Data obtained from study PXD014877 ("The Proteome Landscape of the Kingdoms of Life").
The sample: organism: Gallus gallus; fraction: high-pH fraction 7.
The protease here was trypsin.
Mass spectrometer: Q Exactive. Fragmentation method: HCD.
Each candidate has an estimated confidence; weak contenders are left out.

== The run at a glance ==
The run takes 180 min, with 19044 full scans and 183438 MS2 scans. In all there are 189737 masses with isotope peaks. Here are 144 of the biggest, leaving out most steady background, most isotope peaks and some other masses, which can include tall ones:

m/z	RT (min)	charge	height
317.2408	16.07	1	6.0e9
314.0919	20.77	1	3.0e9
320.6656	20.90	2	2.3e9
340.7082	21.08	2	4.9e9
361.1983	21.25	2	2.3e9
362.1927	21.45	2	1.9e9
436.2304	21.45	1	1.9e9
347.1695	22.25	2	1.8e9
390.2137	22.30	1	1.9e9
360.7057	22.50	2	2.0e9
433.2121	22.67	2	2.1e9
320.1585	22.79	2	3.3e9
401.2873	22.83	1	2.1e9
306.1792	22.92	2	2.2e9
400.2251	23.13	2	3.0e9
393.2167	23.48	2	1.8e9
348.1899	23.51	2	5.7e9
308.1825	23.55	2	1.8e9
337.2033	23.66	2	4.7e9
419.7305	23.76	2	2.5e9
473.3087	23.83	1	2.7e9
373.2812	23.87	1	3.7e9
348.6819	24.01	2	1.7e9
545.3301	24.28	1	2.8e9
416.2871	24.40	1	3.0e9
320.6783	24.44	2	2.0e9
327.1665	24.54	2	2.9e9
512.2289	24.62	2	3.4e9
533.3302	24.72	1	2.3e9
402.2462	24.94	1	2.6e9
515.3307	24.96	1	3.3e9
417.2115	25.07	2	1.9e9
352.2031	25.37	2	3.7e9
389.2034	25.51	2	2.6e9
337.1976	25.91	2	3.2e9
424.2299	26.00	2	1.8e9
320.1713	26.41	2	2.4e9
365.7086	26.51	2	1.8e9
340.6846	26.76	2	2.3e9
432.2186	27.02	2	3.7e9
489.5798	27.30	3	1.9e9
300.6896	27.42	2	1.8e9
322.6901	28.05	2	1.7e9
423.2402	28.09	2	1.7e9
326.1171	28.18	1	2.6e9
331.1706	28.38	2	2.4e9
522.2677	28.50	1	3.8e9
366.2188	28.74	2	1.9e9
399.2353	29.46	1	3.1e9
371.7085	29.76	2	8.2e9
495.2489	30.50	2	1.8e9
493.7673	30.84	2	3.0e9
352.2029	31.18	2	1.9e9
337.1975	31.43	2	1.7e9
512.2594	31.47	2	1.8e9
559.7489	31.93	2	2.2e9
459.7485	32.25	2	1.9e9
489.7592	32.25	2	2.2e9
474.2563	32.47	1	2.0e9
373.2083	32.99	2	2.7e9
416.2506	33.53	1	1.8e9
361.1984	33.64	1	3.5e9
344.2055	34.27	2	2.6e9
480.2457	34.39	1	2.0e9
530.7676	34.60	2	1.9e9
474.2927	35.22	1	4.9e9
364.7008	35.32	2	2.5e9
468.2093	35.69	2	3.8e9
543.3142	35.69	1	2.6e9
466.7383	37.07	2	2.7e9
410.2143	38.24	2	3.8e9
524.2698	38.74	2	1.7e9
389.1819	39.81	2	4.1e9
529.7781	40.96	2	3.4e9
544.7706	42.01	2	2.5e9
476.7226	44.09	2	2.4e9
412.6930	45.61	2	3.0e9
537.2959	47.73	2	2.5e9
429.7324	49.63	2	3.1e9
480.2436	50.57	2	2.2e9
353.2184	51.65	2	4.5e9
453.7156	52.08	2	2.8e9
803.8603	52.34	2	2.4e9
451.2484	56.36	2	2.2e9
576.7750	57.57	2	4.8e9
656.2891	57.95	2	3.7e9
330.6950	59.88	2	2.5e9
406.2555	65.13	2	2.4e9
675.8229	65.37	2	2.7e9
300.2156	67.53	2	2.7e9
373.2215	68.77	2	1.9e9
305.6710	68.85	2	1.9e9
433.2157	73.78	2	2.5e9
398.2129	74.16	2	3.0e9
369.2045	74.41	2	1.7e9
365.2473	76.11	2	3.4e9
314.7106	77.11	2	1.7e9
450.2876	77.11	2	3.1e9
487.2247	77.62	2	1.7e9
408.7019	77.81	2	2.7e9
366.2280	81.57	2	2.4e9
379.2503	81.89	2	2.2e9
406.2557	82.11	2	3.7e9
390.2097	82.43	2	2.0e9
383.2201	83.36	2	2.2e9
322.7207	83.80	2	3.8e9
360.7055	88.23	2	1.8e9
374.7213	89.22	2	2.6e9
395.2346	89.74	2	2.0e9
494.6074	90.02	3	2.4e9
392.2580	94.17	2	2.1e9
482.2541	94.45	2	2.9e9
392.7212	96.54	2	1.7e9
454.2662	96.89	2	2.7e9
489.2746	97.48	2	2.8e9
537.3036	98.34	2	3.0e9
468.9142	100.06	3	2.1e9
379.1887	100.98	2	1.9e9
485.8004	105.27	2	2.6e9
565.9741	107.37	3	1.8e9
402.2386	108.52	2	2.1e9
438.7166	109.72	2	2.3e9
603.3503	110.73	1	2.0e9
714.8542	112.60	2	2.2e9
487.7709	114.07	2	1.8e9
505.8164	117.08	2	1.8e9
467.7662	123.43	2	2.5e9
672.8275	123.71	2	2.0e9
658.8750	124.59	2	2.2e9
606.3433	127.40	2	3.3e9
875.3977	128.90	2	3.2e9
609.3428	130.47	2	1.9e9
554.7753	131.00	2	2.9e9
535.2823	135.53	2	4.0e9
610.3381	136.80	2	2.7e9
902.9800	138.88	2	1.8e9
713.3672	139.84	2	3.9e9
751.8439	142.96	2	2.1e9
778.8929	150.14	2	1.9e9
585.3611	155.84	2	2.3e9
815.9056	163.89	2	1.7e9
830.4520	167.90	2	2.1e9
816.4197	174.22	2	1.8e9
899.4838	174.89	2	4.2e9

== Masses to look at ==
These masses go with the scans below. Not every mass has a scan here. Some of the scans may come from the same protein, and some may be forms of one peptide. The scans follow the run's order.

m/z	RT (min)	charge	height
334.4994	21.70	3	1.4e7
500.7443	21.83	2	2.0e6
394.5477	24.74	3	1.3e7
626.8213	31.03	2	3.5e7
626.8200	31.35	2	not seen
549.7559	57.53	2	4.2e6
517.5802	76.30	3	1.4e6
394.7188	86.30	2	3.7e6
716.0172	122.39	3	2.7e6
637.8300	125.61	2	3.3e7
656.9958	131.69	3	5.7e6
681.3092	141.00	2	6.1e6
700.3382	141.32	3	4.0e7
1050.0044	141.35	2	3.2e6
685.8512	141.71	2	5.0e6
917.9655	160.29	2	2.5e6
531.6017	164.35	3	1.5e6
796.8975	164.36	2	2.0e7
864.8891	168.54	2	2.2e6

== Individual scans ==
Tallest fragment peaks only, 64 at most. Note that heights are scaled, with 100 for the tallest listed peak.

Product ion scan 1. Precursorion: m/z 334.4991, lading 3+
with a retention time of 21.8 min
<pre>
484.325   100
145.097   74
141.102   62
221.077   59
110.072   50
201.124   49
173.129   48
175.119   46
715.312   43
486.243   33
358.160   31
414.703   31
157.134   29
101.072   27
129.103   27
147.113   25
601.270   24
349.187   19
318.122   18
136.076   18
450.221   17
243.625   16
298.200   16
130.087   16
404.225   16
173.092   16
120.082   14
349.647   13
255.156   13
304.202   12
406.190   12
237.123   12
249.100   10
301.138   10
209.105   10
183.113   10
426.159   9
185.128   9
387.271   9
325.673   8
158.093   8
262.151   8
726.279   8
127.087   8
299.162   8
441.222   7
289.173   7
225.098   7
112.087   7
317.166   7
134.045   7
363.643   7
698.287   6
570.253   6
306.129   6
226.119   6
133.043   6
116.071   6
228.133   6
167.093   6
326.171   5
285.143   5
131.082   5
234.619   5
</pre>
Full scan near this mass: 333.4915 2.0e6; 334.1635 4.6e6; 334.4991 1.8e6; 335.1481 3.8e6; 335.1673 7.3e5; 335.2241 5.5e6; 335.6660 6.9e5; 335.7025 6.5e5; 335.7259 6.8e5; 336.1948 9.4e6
Call: TALNDHSSR via the M+1 peak
Confidence: near certain, 99%
Lower-ranked matches: none close
From: Kinesin-like protein (A1KXL9)
Peaks accounted for:
<pre>
484.325   100 <?>
145.097   74 <a2>
141.102   62 <?>
221.077   59 <?>
110.072   50 <H immonium>
201.124   49 <?>
173.129   48 <?>
175.119   46 <y1>
715.312   43 <y6>
486.243   33 <y4>
358.160   31 <y6++>
414.703   31 <y7++>
157.134   29 <?>
101.072   27 <?>
129.103   27 <?>
147.113   25 <?>
601.270   24 <y5>
349.187   19 <y3>
318.122   18 <?>
136.076   18 <?>
450.221   17 <y8++>
243.625   16 <y4++>
298.200   16 <?>
130.087   16 <?>
404.225   16 <?>
173.092   16 <b2>
120.082   14 <?>
349.647   13 <y6-NH3++>
255.156   13 <?>
304.202   12 <?>
406.190   12 <y7-NH3++>
237.123   12 <?>
249.100   10 <?>
301.138   10 <y5++>
209.105   10 <?>
183.113   10 <?>
426.159   9 <?>
185.128   9 <?>
387.271   9 <?>
325.673   8 <?>
158.093   8 <y1-NH3>
262.151   8 <y2>
726.279   8 <?>
127.087   8 <?>
299.162   8 <?>
441.222   7 <?>
289.173   7 <?>
225.098   7 <?>
112.087   7 <R-NH3 immonium>
317.166   7 <?>
134.045   7 <?>
363.643   7 <?>
698.287   6 <y6-NH3>
570.253   6 <?>
306.129   6 <?>
226.119   6 <?>
133.043   6 <?>
116.071   6 <?>
228.133   6 <?>
167.093   6 <?>
326.171   5 <?>
285.143   5 <?>
131.082   5 <?>
234.619   5 <y4-H2O++>
</pre>

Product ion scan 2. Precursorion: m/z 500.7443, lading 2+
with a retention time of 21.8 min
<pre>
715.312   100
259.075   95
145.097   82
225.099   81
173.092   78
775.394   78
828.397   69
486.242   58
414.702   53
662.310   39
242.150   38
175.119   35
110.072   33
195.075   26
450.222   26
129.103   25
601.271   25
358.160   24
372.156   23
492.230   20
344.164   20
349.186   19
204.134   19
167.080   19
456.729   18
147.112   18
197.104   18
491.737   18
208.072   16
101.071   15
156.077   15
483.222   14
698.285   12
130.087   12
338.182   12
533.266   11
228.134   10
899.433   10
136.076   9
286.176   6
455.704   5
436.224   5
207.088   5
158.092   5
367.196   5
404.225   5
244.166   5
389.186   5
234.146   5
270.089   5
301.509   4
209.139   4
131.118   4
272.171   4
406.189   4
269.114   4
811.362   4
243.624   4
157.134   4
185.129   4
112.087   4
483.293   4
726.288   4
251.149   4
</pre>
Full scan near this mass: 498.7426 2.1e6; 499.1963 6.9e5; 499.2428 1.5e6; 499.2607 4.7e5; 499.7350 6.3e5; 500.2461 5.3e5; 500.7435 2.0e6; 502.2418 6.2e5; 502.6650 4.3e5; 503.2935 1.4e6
Call: TALNDHSSR
Confidence: near certain, 99%
Lower-ranked matches: none close
From: Kinesin-like protein (A1KXL9)
Peaks accounted for:
<pre>
715.312   100 <y6>
259.075   95 <?>
145.097   82 <a2>
225.099   81 <internal HS>
173.092   78 <b2>
775.394   78 <?>
828.397   69 <y7>
486.242   58 <y4>
414.702   53 <y7++>
662.310   39 <?>
242.150   38 <?>
175.119   35 <y1>
110.072   33 <H immonium>
195.075   26 <?>
450.222   26 <y8++>
129.103   25 <?>
601.271   25 <y5>
358.160   24 <y6++>
372.156   23 <?>
492.230   20 <parent-NH3++>
344.164   20 <?>
349.186   19 <y3>
204.134   19 <?>
167.080   19 <?>
456.729   18 <?>
147.112   18 <?>
197.104   18 <internal HS-CO>
491.737   18 <parent-H2O++>
208.072   16 <?>
101.071   15 <?>
156.077   15 <?>
483.222   14 <?>
698.285   12 <y6-NH3>
130.087   12 <?>
338.182   12 <?>
533.266   11 <?>
228.134   10 <internal LN>
899.433   10 <y8>
136.076   9 <?>
286.176   6 <b3>
455.704   5 <?>
436.224   5 <?>
207.088   5 <internal HS-H2O>
158.092   5 <y1-NH3>
367.196   5 <?>
404.225   5 <?>
244.166   5 <?>
389.186   5 <?>
234.146   5 <?>
270.089   5 <?>
301.509   4 <?>
209.139   4 <?>
131.118   4 <?>
272.171   4 <?>
406.189   4 <y7-NH3++>
269.114   4 <?>
811.362   4 <y7-NH3>
243.624   4 <y4++>
157.134   4 <internal AL-CO>
185.129   4 <internal AL>
112.087   4 <R-NH3 immonium>
483.293   4 <?>
726.288   4 <?>
251.149   4 <?>
</pre>

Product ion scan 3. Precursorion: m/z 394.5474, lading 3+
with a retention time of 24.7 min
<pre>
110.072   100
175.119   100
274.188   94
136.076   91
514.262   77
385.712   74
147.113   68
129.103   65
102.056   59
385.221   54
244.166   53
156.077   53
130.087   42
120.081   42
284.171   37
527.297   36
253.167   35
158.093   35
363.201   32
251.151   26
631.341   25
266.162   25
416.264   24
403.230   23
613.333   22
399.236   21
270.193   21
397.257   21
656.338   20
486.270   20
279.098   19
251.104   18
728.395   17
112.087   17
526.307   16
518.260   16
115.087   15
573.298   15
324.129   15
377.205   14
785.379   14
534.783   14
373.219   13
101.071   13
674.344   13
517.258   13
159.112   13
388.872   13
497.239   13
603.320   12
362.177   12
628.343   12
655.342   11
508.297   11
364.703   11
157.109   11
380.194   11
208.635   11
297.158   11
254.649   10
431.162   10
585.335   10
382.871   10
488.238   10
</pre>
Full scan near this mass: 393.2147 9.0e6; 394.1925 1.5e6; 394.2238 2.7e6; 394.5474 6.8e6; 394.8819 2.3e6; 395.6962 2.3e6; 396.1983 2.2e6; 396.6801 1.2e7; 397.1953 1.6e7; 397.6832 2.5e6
Call: LREQEELHK
Confidence: near certain, 99%
Lower-ranked matches: none close
From: Kinesin-like protein (A1KXL9)
Peaks accounted for:
<pre>
110.072   100 <H immonium>
175.119   100 <?>
274.188   94 <?>
136.076   91 <?>
514.262   77 <?>
385.712   74 <?>
147.113   68 <y1>
129.103   65 <y1-H2O>
102.056   59 <E immonium>
385.221   54 <?>
244.166   53 <?>
156.077   53 <?>
130.087   42 <y1-NH3>
120.081   42 <?>
284.171   37 <y2>
527.297   36 <b4>
253.167   35 <b2-NH3>
158.093   35 <?>
363.201   32 <?>
251.151   26 <?>
631.341   25 <?>
266.162   25 <y2-H2O>
416.264   24 <?>
403.230   23 <?>
613.333   22 <?>
399.236   21 <b3>
270.193   21 <b2>
397.257   21 <y3>
656.338   20 <b5>
486.270   20 <?>
279.098   19 <?>
251.104   18 <?>
728.395   17 <?>
112.087   17 <R-NH3 immonium>
526.307   16 <?>
518.260   16 <b8++>
115.087   15 <?>
573.298   15 <?>
324.129   15 <?>
377.205   14 <?>
785.379   14 <b6>
534.783   14 <y8++>
373.219   13 <?>
101.071   13 <Q immonium>
674.344   13 <?>
517.258   13 <?>
159.112   13 <?>
388.872   13 <parent-NH3+++>
497.239   13 <?>
603.320   12 <?>
362.177   12 <?>
628.343   12 <a5>
655.342   11 <y5>
508.297   11 <?>
364.703   11 <?>
157.109   11 <?>
380.194   11 <internal ELH>
208.635   11 <?>
297.158   11 <?>
254.649   10 <y4-H2O++>
431.162   10 <?>
585.335   10 <?>
382.871   10 <?>
488.238   10 <?>
</pre>

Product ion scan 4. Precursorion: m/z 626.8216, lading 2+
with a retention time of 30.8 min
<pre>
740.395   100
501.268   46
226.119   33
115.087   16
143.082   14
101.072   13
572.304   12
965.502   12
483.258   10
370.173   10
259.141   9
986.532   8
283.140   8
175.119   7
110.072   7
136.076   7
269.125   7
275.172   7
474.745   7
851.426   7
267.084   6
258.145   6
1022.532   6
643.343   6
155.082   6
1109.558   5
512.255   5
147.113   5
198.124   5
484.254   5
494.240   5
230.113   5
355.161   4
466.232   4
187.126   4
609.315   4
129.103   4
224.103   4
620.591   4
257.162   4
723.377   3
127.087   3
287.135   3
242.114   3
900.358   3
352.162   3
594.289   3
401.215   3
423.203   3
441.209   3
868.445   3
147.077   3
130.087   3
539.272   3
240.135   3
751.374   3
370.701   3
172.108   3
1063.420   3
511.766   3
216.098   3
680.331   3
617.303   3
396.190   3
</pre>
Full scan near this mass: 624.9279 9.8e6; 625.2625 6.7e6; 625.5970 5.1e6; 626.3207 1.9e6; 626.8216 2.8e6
Call: AASGPQPAAPEQK via the M+1 peak
Confidence: near certain, 99%
Lower-ranked matches: none close
From: Kinesin-like protein (A1KXL9)
Peaks accounted for:
<pre>
740.395   100 <y7>
501.268   46 <y4>
226.119   33 <internal PQ>
115.087   16 <a2>
143.082   14 <b2>
101.072   13 <Q immonium>
572.304   12 <y5>
965.502   12 <y9>
483.258   10 <y9++>
370.173   10 <internal SGPQ>
259.141   9 <a4>
986.532   8 <?>
283.140   8 <internal GPQ>
175.119   7 <?>
110.072   7 <?>
136.076   7 <?>
269.125   7 <b4-H2O>
275.172   7 <y2>
474.745   7 <y9-NH3++>
851.426   7 <y8-NH3>
267.084   6 <?>
258.145   6 <y2-NH3>
1022.532   6 <y10>
643.343   6 <y6>
155.082   6 <internal GP>
1109.558   5 <y11>
512.255   5 <b6>
147.113   5 <y1>
198.124   5 <internal PQ-CO>
484.254   5 <a6>
494.240   5 <b6-H2O>
230.113   5 <b3>
355.161   4 <internal PEQ>
466.232   4 <internal PAAPE>
187.126   4 <?>
609.315   4 <?>
129.103   4 <y1-H2O>
224.103   4 <internal SGP-H2O>
620.591   4 <?>
257.162   4 <y2-H2O>
723.377   3 <y7-NH3>
127.087   3 <internal GP-CO>
287.135   3 <b4>
242.114   3 <internal SGP>
900.358   3 <?>
352.162   3 <?>
594.289   3 <internal PAAPEQ>
401.215   3 <?>
423.203   3 <?>
441.209   3 <?>
868.445   3 <y8>
147.077   3 <?>
130.087   3 <y1-NH3>
539.272   3 <?>
240.135   3 <internal PAA>
751.374   3 <b9>
370.701   3 <y7++>
172.108   3 <?>
1063.420   3 <?>
511.766   3 <y10++>
216.098   3 <internal ASG>
680.331   3 <b8>
617.303   3 <?>
396.190   3 <?>
</pre>

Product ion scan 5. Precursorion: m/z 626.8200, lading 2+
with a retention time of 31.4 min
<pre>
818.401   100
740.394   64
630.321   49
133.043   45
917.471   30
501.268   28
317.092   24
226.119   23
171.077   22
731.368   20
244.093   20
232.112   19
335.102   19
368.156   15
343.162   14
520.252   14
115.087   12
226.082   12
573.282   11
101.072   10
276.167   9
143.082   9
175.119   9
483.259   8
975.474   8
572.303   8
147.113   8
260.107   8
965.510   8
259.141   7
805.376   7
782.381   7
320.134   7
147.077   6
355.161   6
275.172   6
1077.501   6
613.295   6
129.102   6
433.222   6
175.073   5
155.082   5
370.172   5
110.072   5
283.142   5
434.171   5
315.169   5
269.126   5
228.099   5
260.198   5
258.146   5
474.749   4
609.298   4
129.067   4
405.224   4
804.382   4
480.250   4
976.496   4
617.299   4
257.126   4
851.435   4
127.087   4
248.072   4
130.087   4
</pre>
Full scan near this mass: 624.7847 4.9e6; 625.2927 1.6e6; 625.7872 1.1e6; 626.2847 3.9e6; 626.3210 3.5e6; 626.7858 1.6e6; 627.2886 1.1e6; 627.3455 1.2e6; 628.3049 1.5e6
Call: AASGPQPAAPEQK via the M+1 peak
Confidence: near certain, 99%
Lower-ranked matches: none close
From: Kinesin-like protein (A1KXL9)
Peaks accounted for:
<pre>
818.401   100 <?>
740.394   64 <y7>
630.321   49 <?>
133.043   45 <?>
917.471   30 <?>
501.268   28 <y4>
317.092   24 <?>
226.119   23 <?>
171.077   22 <?>
731.368   20 <?>
244.093   20 <?>
232.112   19 <?>
335.102   19 <?>
368.156   15 <?>
343.162   14 <?>
520.252   14 <?>
115.087   12 <a2>
226.082   12 <?>
573.282   11 <?>
101.072   10 <Q immonium>
276.167   9 <?>
143.082   9 <b2>
175.119   9 <?>
483.259   8 <y9++>
975.474   8 <?>
572.303   8 <y5>
147.113   8 <y1>
260.107   8 <?>
965.510   8 <y9>
259.141   7 <?>
805.376   7 <?>
782.381   7 <?>
320.134   7 <?>
147.077   6 <?>
355.161   6 <internal PEQ>
275.172   6 <y2>
1077.501   6 <?>
613.295   6 <?>
129.102   6 <y1-H2O>
433.222   6 <?>
175.073   5 <?>
155.082   5 <?>
370.172   5 <internal SGPQ>
110.072   5 <?>
283.142   5 <internal GPQ>
434.171   5 <?>
315.169   5 <?>
269.126   5 <b4-H2O>
228.099   5 <?>
260.198   5 <?>
258.146   5 <y2-NH3>
474.749   4 <y9-NH3++>
609.298   4 <b7>
129.067   4 <?>
405.224   4 <?>
804.382   4 <?>
480.250   4 <?>
976.496   4 <?>
617.299   4 <?>
257.126   4 <?>
851.435   4 <y8-NH3>
127.087   4 <?>
248.072   4 <?>
130.087   4 <y1-NH3>
</pre>

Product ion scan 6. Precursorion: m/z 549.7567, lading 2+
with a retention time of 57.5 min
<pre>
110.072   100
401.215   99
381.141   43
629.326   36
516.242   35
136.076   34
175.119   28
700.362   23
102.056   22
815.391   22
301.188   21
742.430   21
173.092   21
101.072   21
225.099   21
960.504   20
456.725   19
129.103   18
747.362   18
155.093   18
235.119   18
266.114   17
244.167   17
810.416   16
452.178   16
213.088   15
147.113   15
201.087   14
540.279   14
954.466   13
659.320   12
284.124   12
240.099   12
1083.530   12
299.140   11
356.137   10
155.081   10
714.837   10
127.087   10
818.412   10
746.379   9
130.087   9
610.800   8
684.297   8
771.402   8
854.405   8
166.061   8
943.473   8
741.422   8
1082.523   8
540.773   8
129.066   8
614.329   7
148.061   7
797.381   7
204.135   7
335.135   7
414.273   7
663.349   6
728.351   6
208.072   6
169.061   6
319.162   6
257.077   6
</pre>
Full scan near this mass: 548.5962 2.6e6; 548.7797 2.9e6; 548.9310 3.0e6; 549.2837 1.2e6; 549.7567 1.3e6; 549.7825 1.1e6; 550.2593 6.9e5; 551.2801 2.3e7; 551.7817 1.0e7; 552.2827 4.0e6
Call: EGPDALDPER
Confidence: near certain, 99%
Lower-ranked matches: none close
From: Kinesin-like protein (A1KXL9)
Peaks accounted for:
<pre>
110.072   100 <?>
401.215   99 <y3>
381.141   43 <b4-H2O>
629.326   36 <y5>
516.242   35 <y4>
136.076   34 <?>
175.119   28 <y1>
700.362   23 <y6>
102.056   22 <a1>
815.391   22 <y7>
301.188   21 <?>
742.430   21 <?>
173.092   21 <?>
101.072   21 <?>
225.099   21 <?>
960.504   20 <?>
456.725   19 <y8++>
129.103   18 <?>
747.362   18 <?>
155.093   18 <?>
235.119   18 <?>
266.114   17 <b3-H2O>
244.167   17 <?>
810.416   16 <?>
452.178   16 <b5-H2O>
213.088   15 <?>
147.113   15 <?>
201.087   14 <?>
540.279   14 <?>
954.466   13 <?>
659.320   12 <?>
284.124   12 <b3>
240.099   12 <?>
1083.530   12 <?>
299.140   11 <?>
356.137   10 <?>
155.081   10 <?>
714.837   10 <?>
127.087   10 <?>
818.412   10 <?>
746.379   9 <?>
130.087   9 <?>
610.800   8 <?>
684.297   8 <?>
771.402   8 <?>
854.405   8 <?>
166.061   8 <?>
943.473   8 <?>
741.422   8 <?>
1082.523   8 <?>
540.773   8 <?>
129.066   8 <?>
614.329   7 <?>
148.061   7 <?>
797.381   7 <y7-H2O>
204.135   7 <?>
335.135   7 <?>
414.273   7 <?>
663.349   6 <?>
728.351   6 <?>
208.072   6 <?>
169.061   6 <b2-H2O>
319.162   6 <?>
257.077   6 <?>
</pre>

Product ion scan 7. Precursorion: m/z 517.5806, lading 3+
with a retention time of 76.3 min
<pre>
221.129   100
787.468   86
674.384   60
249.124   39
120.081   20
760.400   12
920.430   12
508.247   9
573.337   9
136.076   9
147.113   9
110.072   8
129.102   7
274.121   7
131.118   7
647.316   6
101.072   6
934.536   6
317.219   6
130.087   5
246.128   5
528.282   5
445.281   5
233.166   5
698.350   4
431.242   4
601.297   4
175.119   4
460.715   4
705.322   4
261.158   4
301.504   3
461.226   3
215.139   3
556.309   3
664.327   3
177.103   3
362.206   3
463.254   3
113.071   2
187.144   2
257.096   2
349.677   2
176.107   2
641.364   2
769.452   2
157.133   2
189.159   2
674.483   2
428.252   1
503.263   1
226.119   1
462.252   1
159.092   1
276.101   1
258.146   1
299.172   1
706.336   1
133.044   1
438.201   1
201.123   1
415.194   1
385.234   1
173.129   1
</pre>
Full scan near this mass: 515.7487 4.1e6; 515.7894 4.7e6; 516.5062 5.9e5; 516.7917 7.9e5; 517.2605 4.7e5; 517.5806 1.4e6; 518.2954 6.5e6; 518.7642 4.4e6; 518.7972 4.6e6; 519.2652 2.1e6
Call: GMEHLHFPPQDNK via the M+1 peak
Confidence: toss-up, 60%
Lower-ranked matches: none close
From: Kinesin-like protein (A1KXL9), if the peptide is right
Peaks accounted for:
<pre>
221.129   100 <?>
787.468   86 <?>
674.384   60 <?>
249.124   39 <?>
120.081   20 <F immonium>
760.400   12 <?>
920.430   12 <?>
508.247   9 <?>
573.337   9 <?>
136.076   9 <?>
147.113   9 <y1>
110.072   8 <H immonium>
129.102   7 <y1-H2O>
274.121   7 <?>
131.118   7 <?>
647.316   6 <?>
101.072   6 <Q immonium>
934.536   6 <?>
317.219   6 <?>
130.087   5 <y1-NH3>
246.128   5 <?>
528.282   5 <?>
445.281   5 <?>
233.166   5 <?>
698.350   4 <y6>
431.242   4 <?>
601.297   4 <y5>
175.119   4 <?>
460.715   4 <?>
705.322   4 <b6>
261.158   4 <y2>
301.504   3 <?>
461.226   3 <?>
215.139   3 <?>
556.309   3 <?>
664.327   3 <?>
177.103   3 <?>
362.206   3 <?>
463.254   3 <?>
113.071   2 <?>
187.144   2 <?>
257.096   2 <?>
349.677   2 <y6++>
176.107   2 <?>
641.364   2 <?>
769.452   2 <?>
157.133   2 <?>
189.159   2 <?>
674.483   2 <?>
428.252   1 <?>
503.263   1 <?>
226.119   1 <?>
462.252   1 <?>
159.092   1 <?>
276.101   1 <?>
258.146   1 <?>
299.172   1 <?>
706.336   1 <?>
133.044   1 <?>
438.201   1 <?>
201.123   1 <?>
415.194   1 <?>
385.234   1 <?>
173.129   1 <?>
</pre>

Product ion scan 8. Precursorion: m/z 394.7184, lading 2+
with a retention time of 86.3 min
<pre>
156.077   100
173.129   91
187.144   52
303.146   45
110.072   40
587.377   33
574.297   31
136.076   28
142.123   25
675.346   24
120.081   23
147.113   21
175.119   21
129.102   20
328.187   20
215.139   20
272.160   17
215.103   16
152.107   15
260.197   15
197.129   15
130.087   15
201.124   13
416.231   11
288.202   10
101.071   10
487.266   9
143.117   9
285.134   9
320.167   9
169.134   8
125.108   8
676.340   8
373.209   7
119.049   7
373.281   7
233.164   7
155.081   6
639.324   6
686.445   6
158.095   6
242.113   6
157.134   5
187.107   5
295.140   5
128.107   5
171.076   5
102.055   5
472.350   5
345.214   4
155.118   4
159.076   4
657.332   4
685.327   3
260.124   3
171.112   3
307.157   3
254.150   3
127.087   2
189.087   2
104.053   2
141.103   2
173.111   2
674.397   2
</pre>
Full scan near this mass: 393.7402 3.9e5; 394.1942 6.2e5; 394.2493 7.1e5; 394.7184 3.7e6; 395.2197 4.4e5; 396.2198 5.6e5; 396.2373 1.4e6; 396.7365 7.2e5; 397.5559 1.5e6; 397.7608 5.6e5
Call: LTSALFH
Confidence: toss-up, 50%
Lower-ranked matches: LTSAIFH, toss-up, 50%
From: RAB3 GTPase activating non-catalytic protein subunit 2 (RAB3GAP2, A0A8V0YUG4)
Peaks accounted for (top candidate):
<pre>
156.077   100 <y1>
173.129   91 <?>
187.144   52 <a2>
303.146   45 <y2>
110.072   40 <H immonium>
587.377   33 <?>
574.297   31 <y5>
136.076   28 <?>
142.123   25 <?>
675.346   24 <y6>
120.081   23 <F immonium>
147.113   21 <?>
175.119   21 <?>
129.102   20 <?>
328.187   20 <?>
215.139   20 <b2>
272.160   17 <internal SAL>
215.103   16 <?>
152.107   15 <?>
260.197   15 <?>
197.129   15 <b2-H2O>
130.087   15 <?>
201.124   13 <?>
416.231   11 <y3>
288.202   10 <?>
101.071   10 <?>
487.266   9 <y4>
143.117   9 <?>
285.134   9 <y2-H2O>
320.167   9 <?>
169.134   8 <?>
125.108   8 <?>
676.340   8 <?>
373.209   7 <b4>
119.049   7 <?>
373.281   7 <?>
233.164   7 <?>
155.081   6 <?>
639.324   6 <?>
686.445   6 <?>
158.095   6 <?>
242.113   6 <internal TSA-H2O>
157.134   5 <?>
187.107   5 <?>
295.140   5 <?>
128.107   5 <?>
171.076   5 <internal TS-H2O>
102.055   5 <?>
472.350   5 <?>
345.214   4 <a4>
155.118   4 <?>
159.076   4 <internal SA>
657.332   4 <y6-H2O>
685.327   3 <?>
260.124   3 <internal TSA>
171.112   3 <?>
307.157   3 <?>
254.150   3 <internal SAL-H2O>
127.087   2 <?>
189.087   2 <internal TS>
104.053   2 <?>
141.103   2 <?>
173.111   2 <?>
674.397   2 <?>
</pre>

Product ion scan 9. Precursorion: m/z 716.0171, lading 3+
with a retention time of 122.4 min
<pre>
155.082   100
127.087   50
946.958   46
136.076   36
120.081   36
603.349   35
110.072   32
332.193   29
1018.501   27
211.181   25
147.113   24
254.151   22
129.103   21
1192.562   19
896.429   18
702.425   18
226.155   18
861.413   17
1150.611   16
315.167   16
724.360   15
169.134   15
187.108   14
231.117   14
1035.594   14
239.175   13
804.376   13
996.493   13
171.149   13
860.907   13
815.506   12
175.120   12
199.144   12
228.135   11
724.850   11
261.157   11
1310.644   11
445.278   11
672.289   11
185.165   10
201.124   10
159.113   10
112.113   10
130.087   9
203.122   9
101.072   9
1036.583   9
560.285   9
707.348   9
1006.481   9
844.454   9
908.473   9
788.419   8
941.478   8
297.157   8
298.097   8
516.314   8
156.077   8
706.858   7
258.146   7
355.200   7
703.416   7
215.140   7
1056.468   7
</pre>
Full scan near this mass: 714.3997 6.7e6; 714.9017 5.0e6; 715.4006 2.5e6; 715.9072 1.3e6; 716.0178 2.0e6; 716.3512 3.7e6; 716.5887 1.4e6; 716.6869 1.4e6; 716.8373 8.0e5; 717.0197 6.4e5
Call: GPVTALC(cam)HC(cam)N(deam)GYLVSAIGQK
Confidence: near certain, 98%
Lower-ranked matches: none close
From: Cleavage and polyadenylation specific factor 1 (CPSF1, A0A8V0Y0I1)
Peaks accounted for:
<pre>
155.082   100 <b2>
127.087   50 <a2>
946.958   46 <y17++>
136.076   36 <Y immonium>
120.081   36 <?>
603.349   35 <y6>
110.072   32 <H immonium>
332.193   29 <y3>
1018.501   27 <?>
211.181   25 <?>
147.113   24 <y1>
254.151   22 <b3>
129.103   21 <y1-H2O>
1192.562   19 <?>
896.429   18 <y16++>
702.425   18 <y7>
226.155   18 <a3>
861.413   17 <y15++ M+1>
1150.611   16 <y11>
315.167   16 <y3-NH3>
724.360   15 <y13++>
169.134   15 <?>
187.108   14 <internal VS>
231.117   14 <?>
1035.594   14 <y10>
239.175   13 <?>
804.376   13 <y14++>
996.493   13 <y18++>
171.149   13 <?>
860.907   13 <y15++>
815.506   12 <y8>
175.120   12 <?>
199.144   12 <?>
228.135   11 <?>
724.850   11 <?>
261.157   11 <?>
1310.644   11 <y12>
445.278   11 <y4>
672.289   11 <?>
185.165   10 <?>
201.124   10 <internal VT>
159.113   10 <internal VS-CO>
112.113   10 <?>
130.087   9 <y1-NH3>
203.122   9 <?>
101.072   9 <Q immonium>
1036.583   9 <?>
560.285   9 <?>
707.348   9 <?>
1006.481   9 <?>
844.454   9 <?>
908.473   9 <?>
788.419   8 <?>
941.478   8 <?>
297.157   8 <?>
298.097   8 <internal C(cam)H>
516.314   8 <y5>
156.077   8 <?>
706.858   7 <?>
258.146   7 <y2-NH3>
355.200   7 <b4>
703.416   7 <?>
215.140   7 <?>
1056.468   7 <?>
</pre>

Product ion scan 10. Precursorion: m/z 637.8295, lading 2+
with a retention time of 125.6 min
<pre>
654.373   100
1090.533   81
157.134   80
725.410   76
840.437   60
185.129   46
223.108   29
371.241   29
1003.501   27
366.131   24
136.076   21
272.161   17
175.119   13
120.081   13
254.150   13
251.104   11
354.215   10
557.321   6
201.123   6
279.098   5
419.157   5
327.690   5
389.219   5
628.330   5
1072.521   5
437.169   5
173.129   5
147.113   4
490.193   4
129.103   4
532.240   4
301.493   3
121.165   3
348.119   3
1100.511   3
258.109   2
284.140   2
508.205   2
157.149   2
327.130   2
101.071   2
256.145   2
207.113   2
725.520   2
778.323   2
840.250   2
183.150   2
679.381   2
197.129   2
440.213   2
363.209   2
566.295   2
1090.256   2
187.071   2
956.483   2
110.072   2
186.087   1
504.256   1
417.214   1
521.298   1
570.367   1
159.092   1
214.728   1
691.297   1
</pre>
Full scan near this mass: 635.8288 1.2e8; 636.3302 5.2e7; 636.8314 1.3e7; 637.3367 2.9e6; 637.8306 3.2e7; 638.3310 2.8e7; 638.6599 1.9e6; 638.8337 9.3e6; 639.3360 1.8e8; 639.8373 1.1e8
Call: ALSYDAPWPVR
Confidence: near certain, 99%
Lower-ranked matches: none close
From: Cleavage and polyadenylation specific factor 1 (CPSF1, A0A8V0Y0I1)
Peaks accounted for:
<pre>
654.373   100 <y5>
1090.533   81 <y9>
157.134   80 <a2>
725.410   76 <y6>
840.437   60 <y7>
185.129   46 <b2>
223.108   29 <internal SY-CO>
371.241   29 <y3>
1003.501   27 <y8>
366.131   24 <internal SYD>
136.076   21 <Y immonium>
272.161   17 <b3>
175.119   13 <y1>
120.081   13 <?>
254.150   13 <b3-H2O>
251.104   11 <internal SY>
354.215   10 <y3-NH3>
557.321   6 <y4>
201.123   6 <internal LS>
279.098   5 <internal YD>
419.157   5 <?>
327.690   5 <y5++>
389.219   5 <?>
628.330   5 <?>
1072.521   5 <y9-H2O>
437.169   5 <internal SYDA>
173.129   5 <internal LS-CO>
147.113   4 <?>
490.193   4 <?>
129.103   4 <?>
532.240   4 <b5-H2O>
301.493   3 <?>
121.165   3 <?>
348.119   3 <internal SYD-H2O>
1100.511   3 <?>
258.109   2 <?>
284.140   2 <internal PW>
508.205   2 <?>
157.149   2 <?>
327.130   2 <?>
101.071   2 <?>
256.145   2 <internal PW-CO>
207.113   2 <?>
725.520   2 <?>
778.323   2 <?>
840.250   2 <?>
183.150   2 <?>
679.381   2 <?>
197.129   2 <internal PV>
440.213   2 <?>
363.209   2 <y6++>
566.295   2 <?>
1090.256   2 <?>
187.071   2 <internal DA>
956.483   2 <?>
110.072   2 <?>
186.087   1 <?>
504.256   1 <?>
417.214   1 <b4-H2O>
521.298   1 <?>
570.367   1 <?>
159.092   1 <W immonium>
214.728   1 <?>
691.297   1 <?>
</pre>

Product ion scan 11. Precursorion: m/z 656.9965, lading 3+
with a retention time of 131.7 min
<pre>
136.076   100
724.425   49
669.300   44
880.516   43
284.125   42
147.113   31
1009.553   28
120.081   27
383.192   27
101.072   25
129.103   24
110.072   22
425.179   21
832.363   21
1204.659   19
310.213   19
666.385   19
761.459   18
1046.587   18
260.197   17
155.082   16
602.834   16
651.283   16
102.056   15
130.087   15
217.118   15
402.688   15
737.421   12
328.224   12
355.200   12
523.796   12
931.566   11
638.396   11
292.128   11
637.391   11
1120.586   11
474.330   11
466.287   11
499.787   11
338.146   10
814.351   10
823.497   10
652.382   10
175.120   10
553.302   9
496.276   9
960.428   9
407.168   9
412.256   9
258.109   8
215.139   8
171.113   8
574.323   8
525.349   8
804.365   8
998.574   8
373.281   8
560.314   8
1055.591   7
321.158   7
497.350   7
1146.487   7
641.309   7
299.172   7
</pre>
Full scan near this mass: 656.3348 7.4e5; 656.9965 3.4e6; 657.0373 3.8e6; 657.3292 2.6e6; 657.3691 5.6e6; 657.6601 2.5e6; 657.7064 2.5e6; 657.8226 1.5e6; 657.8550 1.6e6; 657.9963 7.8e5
Call: EAHSPFYQEGVSYTLLK
Confidence: near certain, 99%
Lower-ranked matches: none close
From: Ankyrin repeat and SOCS box containing 6 (ASB6, A0A8V1ABN0)
Peaks accounted for:
<pre>
136.076   100 <Y immonium>
724.425   49 <y6>
669.300   44 <b6>
880.516   43 <y8>
284.125   42 <?>
147.113   31 <y1>
1009.553   28 <y9>
120.081   27 <F immonium>
383.192   27 <?>
101.072   25 <Q immonium>
129.103   24 <y1-H2O>
110.072   22 <H immonium>
425.179   21 <b4>
832.363   21 <b7>
1204.659   19 <?>
310.213   19 <internal TLL-H2O>
666.385   19 <?>
761.459   18 <?>
1046.587   18 <?>
260.197   17 <y2>
155.082   16 <?>
602.834   16 <?>
651.283   16 <?>
102.056   15 <a1>
130.087   15 <y1-NH3>
217.118   15 <?>
402.688   15 <?>
737.421   12 <?>
328.224   12 <internal TLL>
355.200   12 <?>
523.796   12 <?>
931.566   11 <?>
638.396   11 <?>
292.128   11 <internal YQ>
637.391   11 <y5>
1120.586   11 <y10-NH3>
474.330   11 <y4>
466.287   11 <?>
499.787   11 <?>
338.146   10 <b3>
814.351   10 <b7-H2O>
823.497   10 <y7>
652.382   10 <?>
175.120   10 <?>
553.302   9 <?>
496.276   9 <y9-H2O++>
960.428   9 <b8>
407.168   9 <b4-H2O>
412.256   9 <?>
258.109   8 <internal QE>
215.139   8 <internal TL>
171.113   8 <?>
574.323   8 <?>
525.349   8 <?>
804.365   8 <a7>
998.574   8 <?>
373.281   8 <y3>
560.314   8 <?>
1055.591   7 <?>
321.158   7 <?>
497.350   7 <?>
1146.487   7 <b10>
641.309   7 <a6>
299.172   7 <?>
</pre>

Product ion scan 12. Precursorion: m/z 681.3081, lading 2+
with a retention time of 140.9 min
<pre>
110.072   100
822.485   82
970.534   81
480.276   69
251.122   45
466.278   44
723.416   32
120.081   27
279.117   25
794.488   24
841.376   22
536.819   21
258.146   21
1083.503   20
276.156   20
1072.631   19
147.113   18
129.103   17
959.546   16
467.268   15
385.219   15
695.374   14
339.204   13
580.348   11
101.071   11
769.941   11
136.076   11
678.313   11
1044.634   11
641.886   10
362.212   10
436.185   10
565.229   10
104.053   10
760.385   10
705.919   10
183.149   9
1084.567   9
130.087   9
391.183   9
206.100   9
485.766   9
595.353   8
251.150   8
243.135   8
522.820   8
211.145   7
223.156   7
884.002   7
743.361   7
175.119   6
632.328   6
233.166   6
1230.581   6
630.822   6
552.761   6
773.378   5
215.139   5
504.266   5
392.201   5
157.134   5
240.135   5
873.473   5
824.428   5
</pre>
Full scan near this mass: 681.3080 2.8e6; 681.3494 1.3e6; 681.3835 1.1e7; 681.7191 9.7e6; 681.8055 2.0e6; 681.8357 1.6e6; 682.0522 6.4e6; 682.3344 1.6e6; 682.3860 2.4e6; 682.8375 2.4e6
Call: MFLEYLEC(cam)EK
Confidence: near certain, 99%
Lower-ranked matches: none close
From: RAB3 GTPase activating non-catalytic protein subunit 2 (RAB3GAP2, A0A8V0YUG4)
Peaks accounted for:
<pre>
110.072   100 <?>
822.485   82 <?>
970.534   81 <?>
480.276   69 <?>
251.122   45 <a2>
466.278   44 <?>
723.416   32 <?>
120.081   27 <F immonium>
279.117   25 <b2>
794.488   24 <?>
841.376   22 <y6>
536.819   21 <?>
258.146   21 <y2-H2O>
1083.503   20 <y8>
276.156   20 <y2>
1072.631   19 <?>
147.113   18 <y1>
129.103   17 <y1-H2O>
959.546   16 <?>
467.268   15 <?>
385.219   15 <?>
695.374   14 <?>
339.204   13 <?>
580.348   11 <?>
101.071   11 <?>
769.941   11 <?>
136.076   11 <Y immonium>
678.313   11 <y5>
1044.634   11 <?>
641.886   10 <?>
362.212   10 <?>
436.185   10 <y3>
565.229   10 <y4>
104.053   10 <M immonium>
760.385   10 <?>
705.919   10 <?>
183.149   9 <?>
1084.567   9 <?>
130.087   9 <y1-NH3>
391.183   9 <?>
206.100   9 <?>
485.766   9 <?>
595.353   8 <?>
251.150   8 <?>
243.135   8 <?>
522.820   8 <?>
211.145   7 <?>
223.156   7 <?>
884.002   7 <?>
743.361   7 <?>
175.119   6 <?>
632.328   6 <?>
233.166   6 <?>
1230.581   6 <y9>
630.822   6 <?>
552.761   6 <?>
773.378   5 <?>
215.139   5 <?>
504.266   5 <?>
392.201   5 <b3>
157.134   5 <?>
240.135   5 <?>
873.473   5 <?>
824.428   5 <?>
</pre>

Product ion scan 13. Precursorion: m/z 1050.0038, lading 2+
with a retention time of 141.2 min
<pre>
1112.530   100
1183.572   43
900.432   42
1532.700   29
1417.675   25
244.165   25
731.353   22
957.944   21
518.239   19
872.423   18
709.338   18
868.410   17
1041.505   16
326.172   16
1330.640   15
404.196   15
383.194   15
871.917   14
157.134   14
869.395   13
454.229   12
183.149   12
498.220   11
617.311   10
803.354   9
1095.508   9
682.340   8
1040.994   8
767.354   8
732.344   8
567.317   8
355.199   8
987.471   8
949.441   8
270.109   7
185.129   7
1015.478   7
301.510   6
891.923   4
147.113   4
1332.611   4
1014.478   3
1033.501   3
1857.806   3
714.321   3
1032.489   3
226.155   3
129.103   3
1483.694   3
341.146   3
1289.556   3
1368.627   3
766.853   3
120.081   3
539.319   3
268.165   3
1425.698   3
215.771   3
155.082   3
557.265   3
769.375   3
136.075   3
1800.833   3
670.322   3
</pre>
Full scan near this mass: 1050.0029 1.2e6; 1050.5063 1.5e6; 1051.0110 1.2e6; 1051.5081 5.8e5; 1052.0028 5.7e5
Call: AIDGPIDSFAPFHNVNC(cam)PK
Confidence: near certain, 99%
Lower-ranked matches: none close
From: Cleavage and polyadenylation specific factor 1 (CPSF1, A0A8V0Y0I1)
Peaks accounted for:
<pre>
1112.530   100 <y9>
1183.572   43 <y10>
900.432   42 <y16++>
1532.700   29 <y13>
1417.675   25 <y12>
244.165   25 <y2>
731.353   22 <y6>
957.944   21 <y17++>
518.239   19 <y4>
872.423   18 <y15++ M+1>
709.338   18 <y12++>
868.410   17 <y7>
1041.505   16 <parent-H2O++ M+1>
326.172   16 <internal PID>
1330.640   15 <y11>
404.196   15 <y3>
383.194   15 <internal IDGP>
871.917   14 <y15++>
157.134   14 <a2>
869.395   13 <?>
454.229   12 <b5>
183.149   12 <?>
498.220   11 <?>
617.311   10 <y5>
803.354   9 <?>
1095.508   9 <y9-NH3>
682.340   8 <b7>
1040.994   8 <parent-H2O++>
767.354   8 <?>
732.344   8 <?>
567.317   8 <b6>
355.199   8 <?>
987.471   8 <b10>
949.441   8 <?>
270.109   7 <internal DGP>
185.129   7 <b2>
1015.478   7 <y8>
301.510   6 <?>
891.923   4 <y16-NH3++>
147.113   4 <y1>
1332.611   4 <?>
1014.478   3 <y18++>
1033.501   3 <?>
1857.806   3 <?>
714.321   3 <y6-NH3>
1032.489   3 <?>
226.155   3 <y2-H2O>
129.103   3 <y1-H2O>
1483.694   3 <?>
341.146   3 <?>
1289.556   3 <?>
1368.627   3 <?>
766.853   3 <y13++>
120.081   3 <F immonium>
539.319   3 <a6>
268.165   3 <internal GPI>
1425.698   3 <?>
215.771   3 <?>
155.082   3 <internal GP>
557.265   3 <?>
769.375   3 <b8>
136.075   3 <?>
1800.833   3 <?>
670.322   3 <?>
</pre>

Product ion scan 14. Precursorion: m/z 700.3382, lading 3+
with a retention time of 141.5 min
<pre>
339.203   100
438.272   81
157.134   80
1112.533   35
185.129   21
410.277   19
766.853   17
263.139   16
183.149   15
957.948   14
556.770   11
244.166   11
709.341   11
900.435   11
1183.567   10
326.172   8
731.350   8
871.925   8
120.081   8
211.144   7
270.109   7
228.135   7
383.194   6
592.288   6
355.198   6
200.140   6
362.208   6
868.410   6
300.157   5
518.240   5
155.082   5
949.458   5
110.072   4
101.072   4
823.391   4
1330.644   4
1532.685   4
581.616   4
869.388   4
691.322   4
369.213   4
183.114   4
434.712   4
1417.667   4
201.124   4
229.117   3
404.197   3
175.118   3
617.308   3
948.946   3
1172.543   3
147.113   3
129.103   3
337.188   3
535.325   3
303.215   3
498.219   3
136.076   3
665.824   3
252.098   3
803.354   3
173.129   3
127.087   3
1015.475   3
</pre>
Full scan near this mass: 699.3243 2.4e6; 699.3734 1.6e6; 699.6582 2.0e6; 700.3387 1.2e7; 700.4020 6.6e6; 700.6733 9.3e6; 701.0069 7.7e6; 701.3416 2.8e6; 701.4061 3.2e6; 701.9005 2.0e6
Same neutral mass as scan 13, at another charge and at about the same time. Recurring here: scan 13's y11, y12, y12++, y13, y13++, y15++, y16++ and y17++.
Call: AIDGPIDSFAPFHNVNC(cam)PK
Confidence: near certain, 99%
Lower-ranked matches: none close
From: Cleavage and polyadenylation specific factor 1 (CPSF1, A0A8V0Y0I1)
Peaks accounted for:
<pre>
339.203   100 <?>
438.272   81 <?>
157.134   80 <a2>
1112.533   35 <y9>
185.129   21 <b2>
410.277   19 <?>
766.853   17 <y13++>
263.139   16 <?>
183.149   15 <internal PI-CO>
957.948   14 <y17++>
556.770   11 <y9++>
244.166   11 <y2>
709.341   11 <y12++>
900.435   11 <y16++>
1183.567   10 <y10>
326.172   8 <internal PID>
731.350   8 <y6>
871.925   8 <y15++>
120.081   8 <F immonium>
211.144   7 <internal PI>
270.109   7 <internal DGP>
228.135   7 <?>
383.194   6 <internal IDGP>
592.288   6 <y10++>
355.198   6 <?>
200.140   6 <?>
362.208   6 <?>
868.410   6 <y7>
300.157   5 <b3>
518.240   5 <y4>
155.082   5 <internal GP>
949.458   5 <?>
110.072   4 <H immonium>
101.072   4 <?>
823.391   4 <y14++>
1330.644   4 <y11>
1532.685   4 <y13>
581.616   4 <?>
869.388   4 <?>
691.322   4 <?>
369.213   4 <?>
183.114   4 <?>
434.712   4 <y7++>
1417.667   4 <y12>
201.124   4 <internal ID-CO>
229.117   3 <internal ID>
404.197   3 <y3>
175.118   3 <?>
617.308   3 <y5>
948.946   3 <y17-H2O++>
1172.543   3 <?>
147.113   3 <y1>
129.103   3 <y1-H2O>
337.188   3 <?>
535.325   3 <?>
303.215   3 <?>
498.219   3 <?>
136.076   3 <?>
665.824   3 <y11++>
252.098   3 <?>
803.354   3 <?>
173.129   3 <?>
127.087   3 <internal GP-CO>
1015.475   3 <y8>
</pre>

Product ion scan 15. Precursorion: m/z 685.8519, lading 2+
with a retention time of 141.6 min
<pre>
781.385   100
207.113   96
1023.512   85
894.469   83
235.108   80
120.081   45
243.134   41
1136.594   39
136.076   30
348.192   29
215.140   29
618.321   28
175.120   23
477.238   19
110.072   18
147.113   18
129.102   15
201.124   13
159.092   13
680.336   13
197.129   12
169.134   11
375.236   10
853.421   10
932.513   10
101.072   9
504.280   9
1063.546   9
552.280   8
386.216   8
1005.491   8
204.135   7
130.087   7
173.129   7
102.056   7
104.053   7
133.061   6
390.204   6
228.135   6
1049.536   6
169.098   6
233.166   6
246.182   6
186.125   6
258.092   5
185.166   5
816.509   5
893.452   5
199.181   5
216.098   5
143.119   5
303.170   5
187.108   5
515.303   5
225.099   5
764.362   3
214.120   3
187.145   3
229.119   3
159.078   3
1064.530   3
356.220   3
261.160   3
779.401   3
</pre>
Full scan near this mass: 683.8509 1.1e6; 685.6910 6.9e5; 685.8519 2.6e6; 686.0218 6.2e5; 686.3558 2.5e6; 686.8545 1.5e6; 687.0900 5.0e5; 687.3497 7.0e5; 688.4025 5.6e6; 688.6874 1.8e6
Call: SFLEIYNESLR
Confidence: near certain, 99%
Lower-ranked matches: none close
From: Kinesin-like protein (A1KXL9)
Peaks accounted for:
<pre>
781.385   100 <y6>
207.113   96 <a2>
1023.512   85 <y8>
894.469   83 <y7>
235.108   80 <b2>
120.081   45 <F immonium>
243.134   41 <internal LE>
1136.594   39 <y9>
136.076   30 <Y immonium>
348.192   29 <b3>
215.140   29 <internal LE-CO>
618.321   28 <y5>
175.120   23 <y1>
477.238   19 <b4>
110.072   18 <?>
147.113   18 <?>
129.102   15 <?>
201.124   13 <internal SL>
159.092   13 <?>
680.336   13 <?>
197.129   12 <?>
169.134   11 <?>
375.236   10 <y3>
853.421   10 <?>
932.513   10 <?>
101.072   9 <?>
504.280   9 <y4>
1063.546   9 <?>
552.280   8 <?>
386.216   8 <?>
1005.491   8 <?>
204.135   7 <?>
130.087   7 <?>
173.129   7 <internal SL-CO>
102.056   7 <E immonium>
104.053   7 <?>
133.061   6 <?>
390.204   6 <internal FLE>
228.135   6 <?>
1049.536   6 <?>
169.098   6 <?>
233.166   6 <internal FL-CO>
246.182   6 <?>
186.125   6 <?>
258.092   5 <?>
185.166   5 <?>
816.509   5 <?>
893.452   5 <?>
199.181   5 <?>
216.098   5 <?>
143.119   5 <?>
303.170   5 <?>
187.108   5 <?>
515.303   5 <?>
225.099   5 <?>
764.362   3 <y6-NH3>
214.120   3 <?>
187.145   3 <?>
229.119   3 <?>
159.078   3 <?>
1064.530   3 <?>
356.220   3 <internal LEI>
261.160   3 <internal FL>
779.401   3 <?>
</pre>

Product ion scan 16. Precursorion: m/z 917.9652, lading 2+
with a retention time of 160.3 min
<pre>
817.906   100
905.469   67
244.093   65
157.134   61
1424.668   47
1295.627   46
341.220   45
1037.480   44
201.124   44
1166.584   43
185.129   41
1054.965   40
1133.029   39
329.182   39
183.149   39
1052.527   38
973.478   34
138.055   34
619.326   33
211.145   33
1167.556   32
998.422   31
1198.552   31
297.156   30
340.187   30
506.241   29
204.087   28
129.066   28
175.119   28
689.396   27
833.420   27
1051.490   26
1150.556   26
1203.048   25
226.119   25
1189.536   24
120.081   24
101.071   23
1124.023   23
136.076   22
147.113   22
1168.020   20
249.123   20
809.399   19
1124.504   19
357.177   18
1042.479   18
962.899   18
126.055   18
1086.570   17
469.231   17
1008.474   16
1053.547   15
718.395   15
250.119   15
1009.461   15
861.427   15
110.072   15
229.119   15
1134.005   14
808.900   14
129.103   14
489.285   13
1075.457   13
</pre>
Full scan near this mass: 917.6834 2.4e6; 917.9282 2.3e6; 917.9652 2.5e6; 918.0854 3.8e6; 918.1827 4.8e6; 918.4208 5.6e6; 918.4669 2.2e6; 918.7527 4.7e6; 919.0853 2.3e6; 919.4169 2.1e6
Call: ISPLEENFSESLNSLR
Confidence: near certain, 99%
Lower-ranked matches: none close
From: Kinesin-like protein (A1KXL9)
Peaks accounted for:
<pre>
817.906   100 <y14++>
905.469   67 <y8>
244.093   65 <?>
157.134   61 <?>
1424.668   47 <y12>
1295.627   46 <y11>
341.220   45 <?>
1037.480   44 <?>
201.124   44 <b2>
1166.584   43 <y10>
185.129   41 <?>
1054.965   40 <?>
1133.029   39 <?>
329.182   39 <?>
183.149   39 <?>
1052.527   38 <?>
973.478   34 <?>
138.055   34 <?>
619.326   33 <?>
211.145   33 <?>
1167.556   32 <?>
998.422   31 <?>
1198.552   31 <?>
297.156   30 <?>
340.187   30 <internal PLE>
506.241   29 <?>
204.087   28 <?>
129.066   28 <?>
175.119   28 <y1>
689.396   27 <y6>
833.420   27 <?>
1051.490   26 <?>
1150.556   26 <?>
1203.048   25 <?>
226.119   25 <?>
1189.536   24 <?>
120.081   24 <F immonium>
101.071   23 <?>
1124.023   23 <?>
136.076   22 <?>
147.113   22 <?>
1168.020   20 <?>
249.123   20 <?>
809.399   19 <y14-NH3++>
1124.504   19 <?>
357.177   18 <?>
1042.479   18 <?>
962.899   18 <?>
126.055   18 <?>
1086.570   17 <?>
469.231   17 <internal PLEE>
1008.474   16 <?>
1053.547   15 <?>
718.395   15 <?>
250.119   15 <?>
1009.461   15 <?>
861.427   15 <y15++>
110.072   15 <?>
229.119   15 <?>
1134.005   14 <?>
808.900   14 <y14-H2O++>
129.103   14 <?>
489.285   13 <?>
1075.457   13 <?>
</pre>

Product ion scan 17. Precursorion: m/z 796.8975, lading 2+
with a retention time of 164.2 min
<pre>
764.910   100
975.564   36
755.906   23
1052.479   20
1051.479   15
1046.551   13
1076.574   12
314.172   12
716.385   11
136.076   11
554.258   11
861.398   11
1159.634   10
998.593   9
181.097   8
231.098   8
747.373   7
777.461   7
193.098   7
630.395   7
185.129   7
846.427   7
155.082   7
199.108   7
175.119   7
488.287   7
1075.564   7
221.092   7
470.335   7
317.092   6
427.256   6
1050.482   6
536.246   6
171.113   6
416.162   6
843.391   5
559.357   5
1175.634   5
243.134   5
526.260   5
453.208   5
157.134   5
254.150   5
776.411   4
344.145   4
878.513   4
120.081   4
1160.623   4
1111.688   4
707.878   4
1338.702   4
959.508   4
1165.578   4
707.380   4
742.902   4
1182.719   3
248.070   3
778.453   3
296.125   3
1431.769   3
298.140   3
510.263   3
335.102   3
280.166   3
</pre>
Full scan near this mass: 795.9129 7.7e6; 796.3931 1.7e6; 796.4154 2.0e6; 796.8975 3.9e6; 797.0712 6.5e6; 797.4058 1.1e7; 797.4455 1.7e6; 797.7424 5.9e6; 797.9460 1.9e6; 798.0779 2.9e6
Call: C(cam)SSVLSLVDLAGSER
Confidence: very likely, 90%
Lower-ranked matches: none close
From: Kinesin-like protein (A1KXL9)
Peaks accounted for:
<pre>
764.910   100 <?>
975.564   36 <?>
755.906   23 <?>
1052.479   20 <?>
1051.479   15 <?>
1046.551   13 <y10>
1076.574   12 <?>
314.172   12 <?>
716.385   11 <?>
136.076   11 <?>
554.258   11 <?>
861.398   11 <?>
1159.634   10 <y11>
998.593   9 <?>
181.097   8 <?>
231.098   8 <?>
747.373   7 <b7>
777.461   7 <?>
193.098   7 <?>
630.395   7 <?>
185.129   7 <?>
846.427   7 <?>
155.082   7 <?>
199.108   7 <?>
175.119   7 <y1>
488.287   7 <?>
1075.564   7 <?>
221.092   7 <?>
470.335   7 <?>
317.092   6 <b3-H2O>
427.256   6 <?>
1050.482   6 <?>
536.246   6 <?>
171.113   6 <?>
416.162   6 <b4-H2O>
843.391   5 <?>
559.357   5 <?>
1175.634   5 <?>
243.134   5 <?>
526.260   5 <?>
453.208   5 <?>
157.134   5 <?>
254.150   5 <?>
776.411   4 <?>
344.145   4 <?>
878.513   4 <?>
120.081   4 <?>
1160.623   4 <?>
1111.688   4 <?>
707.878   4 <y14-H2O++>
1338.702   4 <?>
959.508   4 <y9>
1165.578   4 <?>
707.380   4 <?>
742.902   4 <?>
1182.719   3 <?>
248.070   3 <b2>
778.453   3 <?>
296.125   3 <?>
1431.769   3 <?>
298.140   3 <?>
510.263   3 <?>
335.102   3 <b3>
280.166   3 <?>
</pre>

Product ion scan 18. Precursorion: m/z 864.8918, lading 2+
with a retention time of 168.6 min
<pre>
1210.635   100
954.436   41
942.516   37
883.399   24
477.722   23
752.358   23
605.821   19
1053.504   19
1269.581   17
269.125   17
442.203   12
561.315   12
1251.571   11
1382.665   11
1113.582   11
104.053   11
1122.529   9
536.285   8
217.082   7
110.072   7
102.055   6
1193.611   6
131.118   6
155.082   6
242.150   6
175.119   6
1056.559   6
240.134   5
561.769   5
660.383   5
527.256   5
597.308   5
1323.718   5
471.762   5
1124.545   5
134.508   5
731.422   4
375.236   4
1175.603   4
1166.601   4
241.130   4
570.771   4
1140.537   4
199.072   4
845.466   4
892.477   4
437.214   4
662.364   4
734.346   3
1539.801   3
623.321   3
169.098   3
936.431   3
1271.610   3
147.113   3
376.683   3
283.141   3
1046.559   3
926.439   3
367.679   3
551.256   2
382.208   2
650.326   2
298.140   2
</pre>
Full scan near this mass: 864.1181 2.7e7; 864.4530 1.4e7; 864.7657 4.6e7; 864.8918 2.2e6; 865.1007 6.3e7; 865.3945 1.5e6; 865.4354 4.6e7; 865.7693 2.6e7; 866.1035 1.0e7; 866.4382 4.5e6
Call: no confident match
Several fragments fit a peptide of similar m/z: HGLEVSEMAVSELPGNPNAVWTVR, charge 3, m/z 864.76; its peaks: y1 175.12, y3 375.24, b4 437.21, b5 536.29, y4 561.32, y5 660.38, y6 731.42, b7 752.36, y7 845.47, b8 883.40, y8 942.52, b9 954.44, b10 1053.50, y9 1056.56, y10 1113.58, b11 1140.54, y11 1210.64, b12 1269.58, y12 1323.72, b13 1382.67, y14 1539.80

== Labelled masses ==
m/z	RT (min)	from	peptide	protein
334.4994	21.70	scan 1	TALNDHSSR via the M+1 peak	Kinesin-like protein (A1KXL9)
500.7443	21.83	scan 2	TALNDHSSR	Kinesin-like protein (A1KXL9)
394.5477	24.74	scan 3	LREQEELHK	Kinesin-like protein (A1KXL9)
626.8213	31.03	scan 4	AASGPQPAAPEQK via the M+1 peak	Kinesin-like protein (A1KXL9)
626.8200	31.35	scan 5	AASGPQPAAPEQK via the M+1 peak	Kinesin-like protein (A1KXL9)
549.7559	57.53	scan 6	EGPDALDPER	Kinesin-like protein (A1KXL9)
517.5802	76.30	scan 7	GMEHLHFPPQDNK via the M+1 peak (uncertain)	Kinesin-like protein (A1KXL9), if the peptide is right
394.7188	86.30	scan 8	LTSALFH (I or L uncertain)	RAB3GAP2
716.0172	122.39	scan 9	GPVTALC(cam)HC(cam)N(deam)GYLVSAIGQK	CPSF1
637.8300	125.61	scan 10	ALSYDAPWPVR	CPSF1
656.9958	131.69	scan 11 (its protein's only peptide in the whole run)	EAHSPFYQEGVSYTLLK	ASB6 (rests on one peptide)
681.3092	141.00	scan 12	MFLEYLEC(cam)EK	RAB3GAP2
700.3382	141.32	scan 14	AIDGPIDSFAPFHNVNC(cam)PK	CPSF1
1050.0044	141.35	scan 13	AIDGPIDSFAPFHNVNC(cam)PK	CPSF1
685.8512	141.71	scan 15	SFLEIYNESLR	Kinesin-like protein (A1KXL9)
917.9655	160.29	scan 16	ISPLEENFSESLNSLR	Kinesin-like protein (A1KXL9)
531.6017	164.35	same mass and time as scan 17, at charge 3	C(cam)SSVLSLVDLAGSER	Kinesin-like protein (A1KXL9)
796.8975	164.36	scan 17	C(cam)SSVLSLVDLAGSER	Kinesin-like protein (A1KXL9)
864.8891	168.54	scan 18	unassigned	-

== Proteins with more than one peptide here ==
- Scans 1, 2, 3, 4, 5, 6, 15, 16 and 17: 7 peptides of Kinesin-like protein (A1KXL9). These scans cover residues 39-51, 245-253, 402-411, 441-451, 507-515, 535-549 and 614-629 of its 647 residues. Scan 7 may belong here too.
- Scans 8 and 12: 2 peptides of RAB3 GTPase activating non-catalytic protein subunit 2 (RAB3GAP2, A0A8V0YUG4). These scans cover residues 363-369 and 737-746 of its 1409 residues.
- Scans 9, 10, 13 and 14: 3 peptides of Cleavage and polyadenylation specific factor 1 (CPSF1, A0A8V0Y0I1). These scans cover residues 2-20, 39-49 and 205-224 of its 336 residues.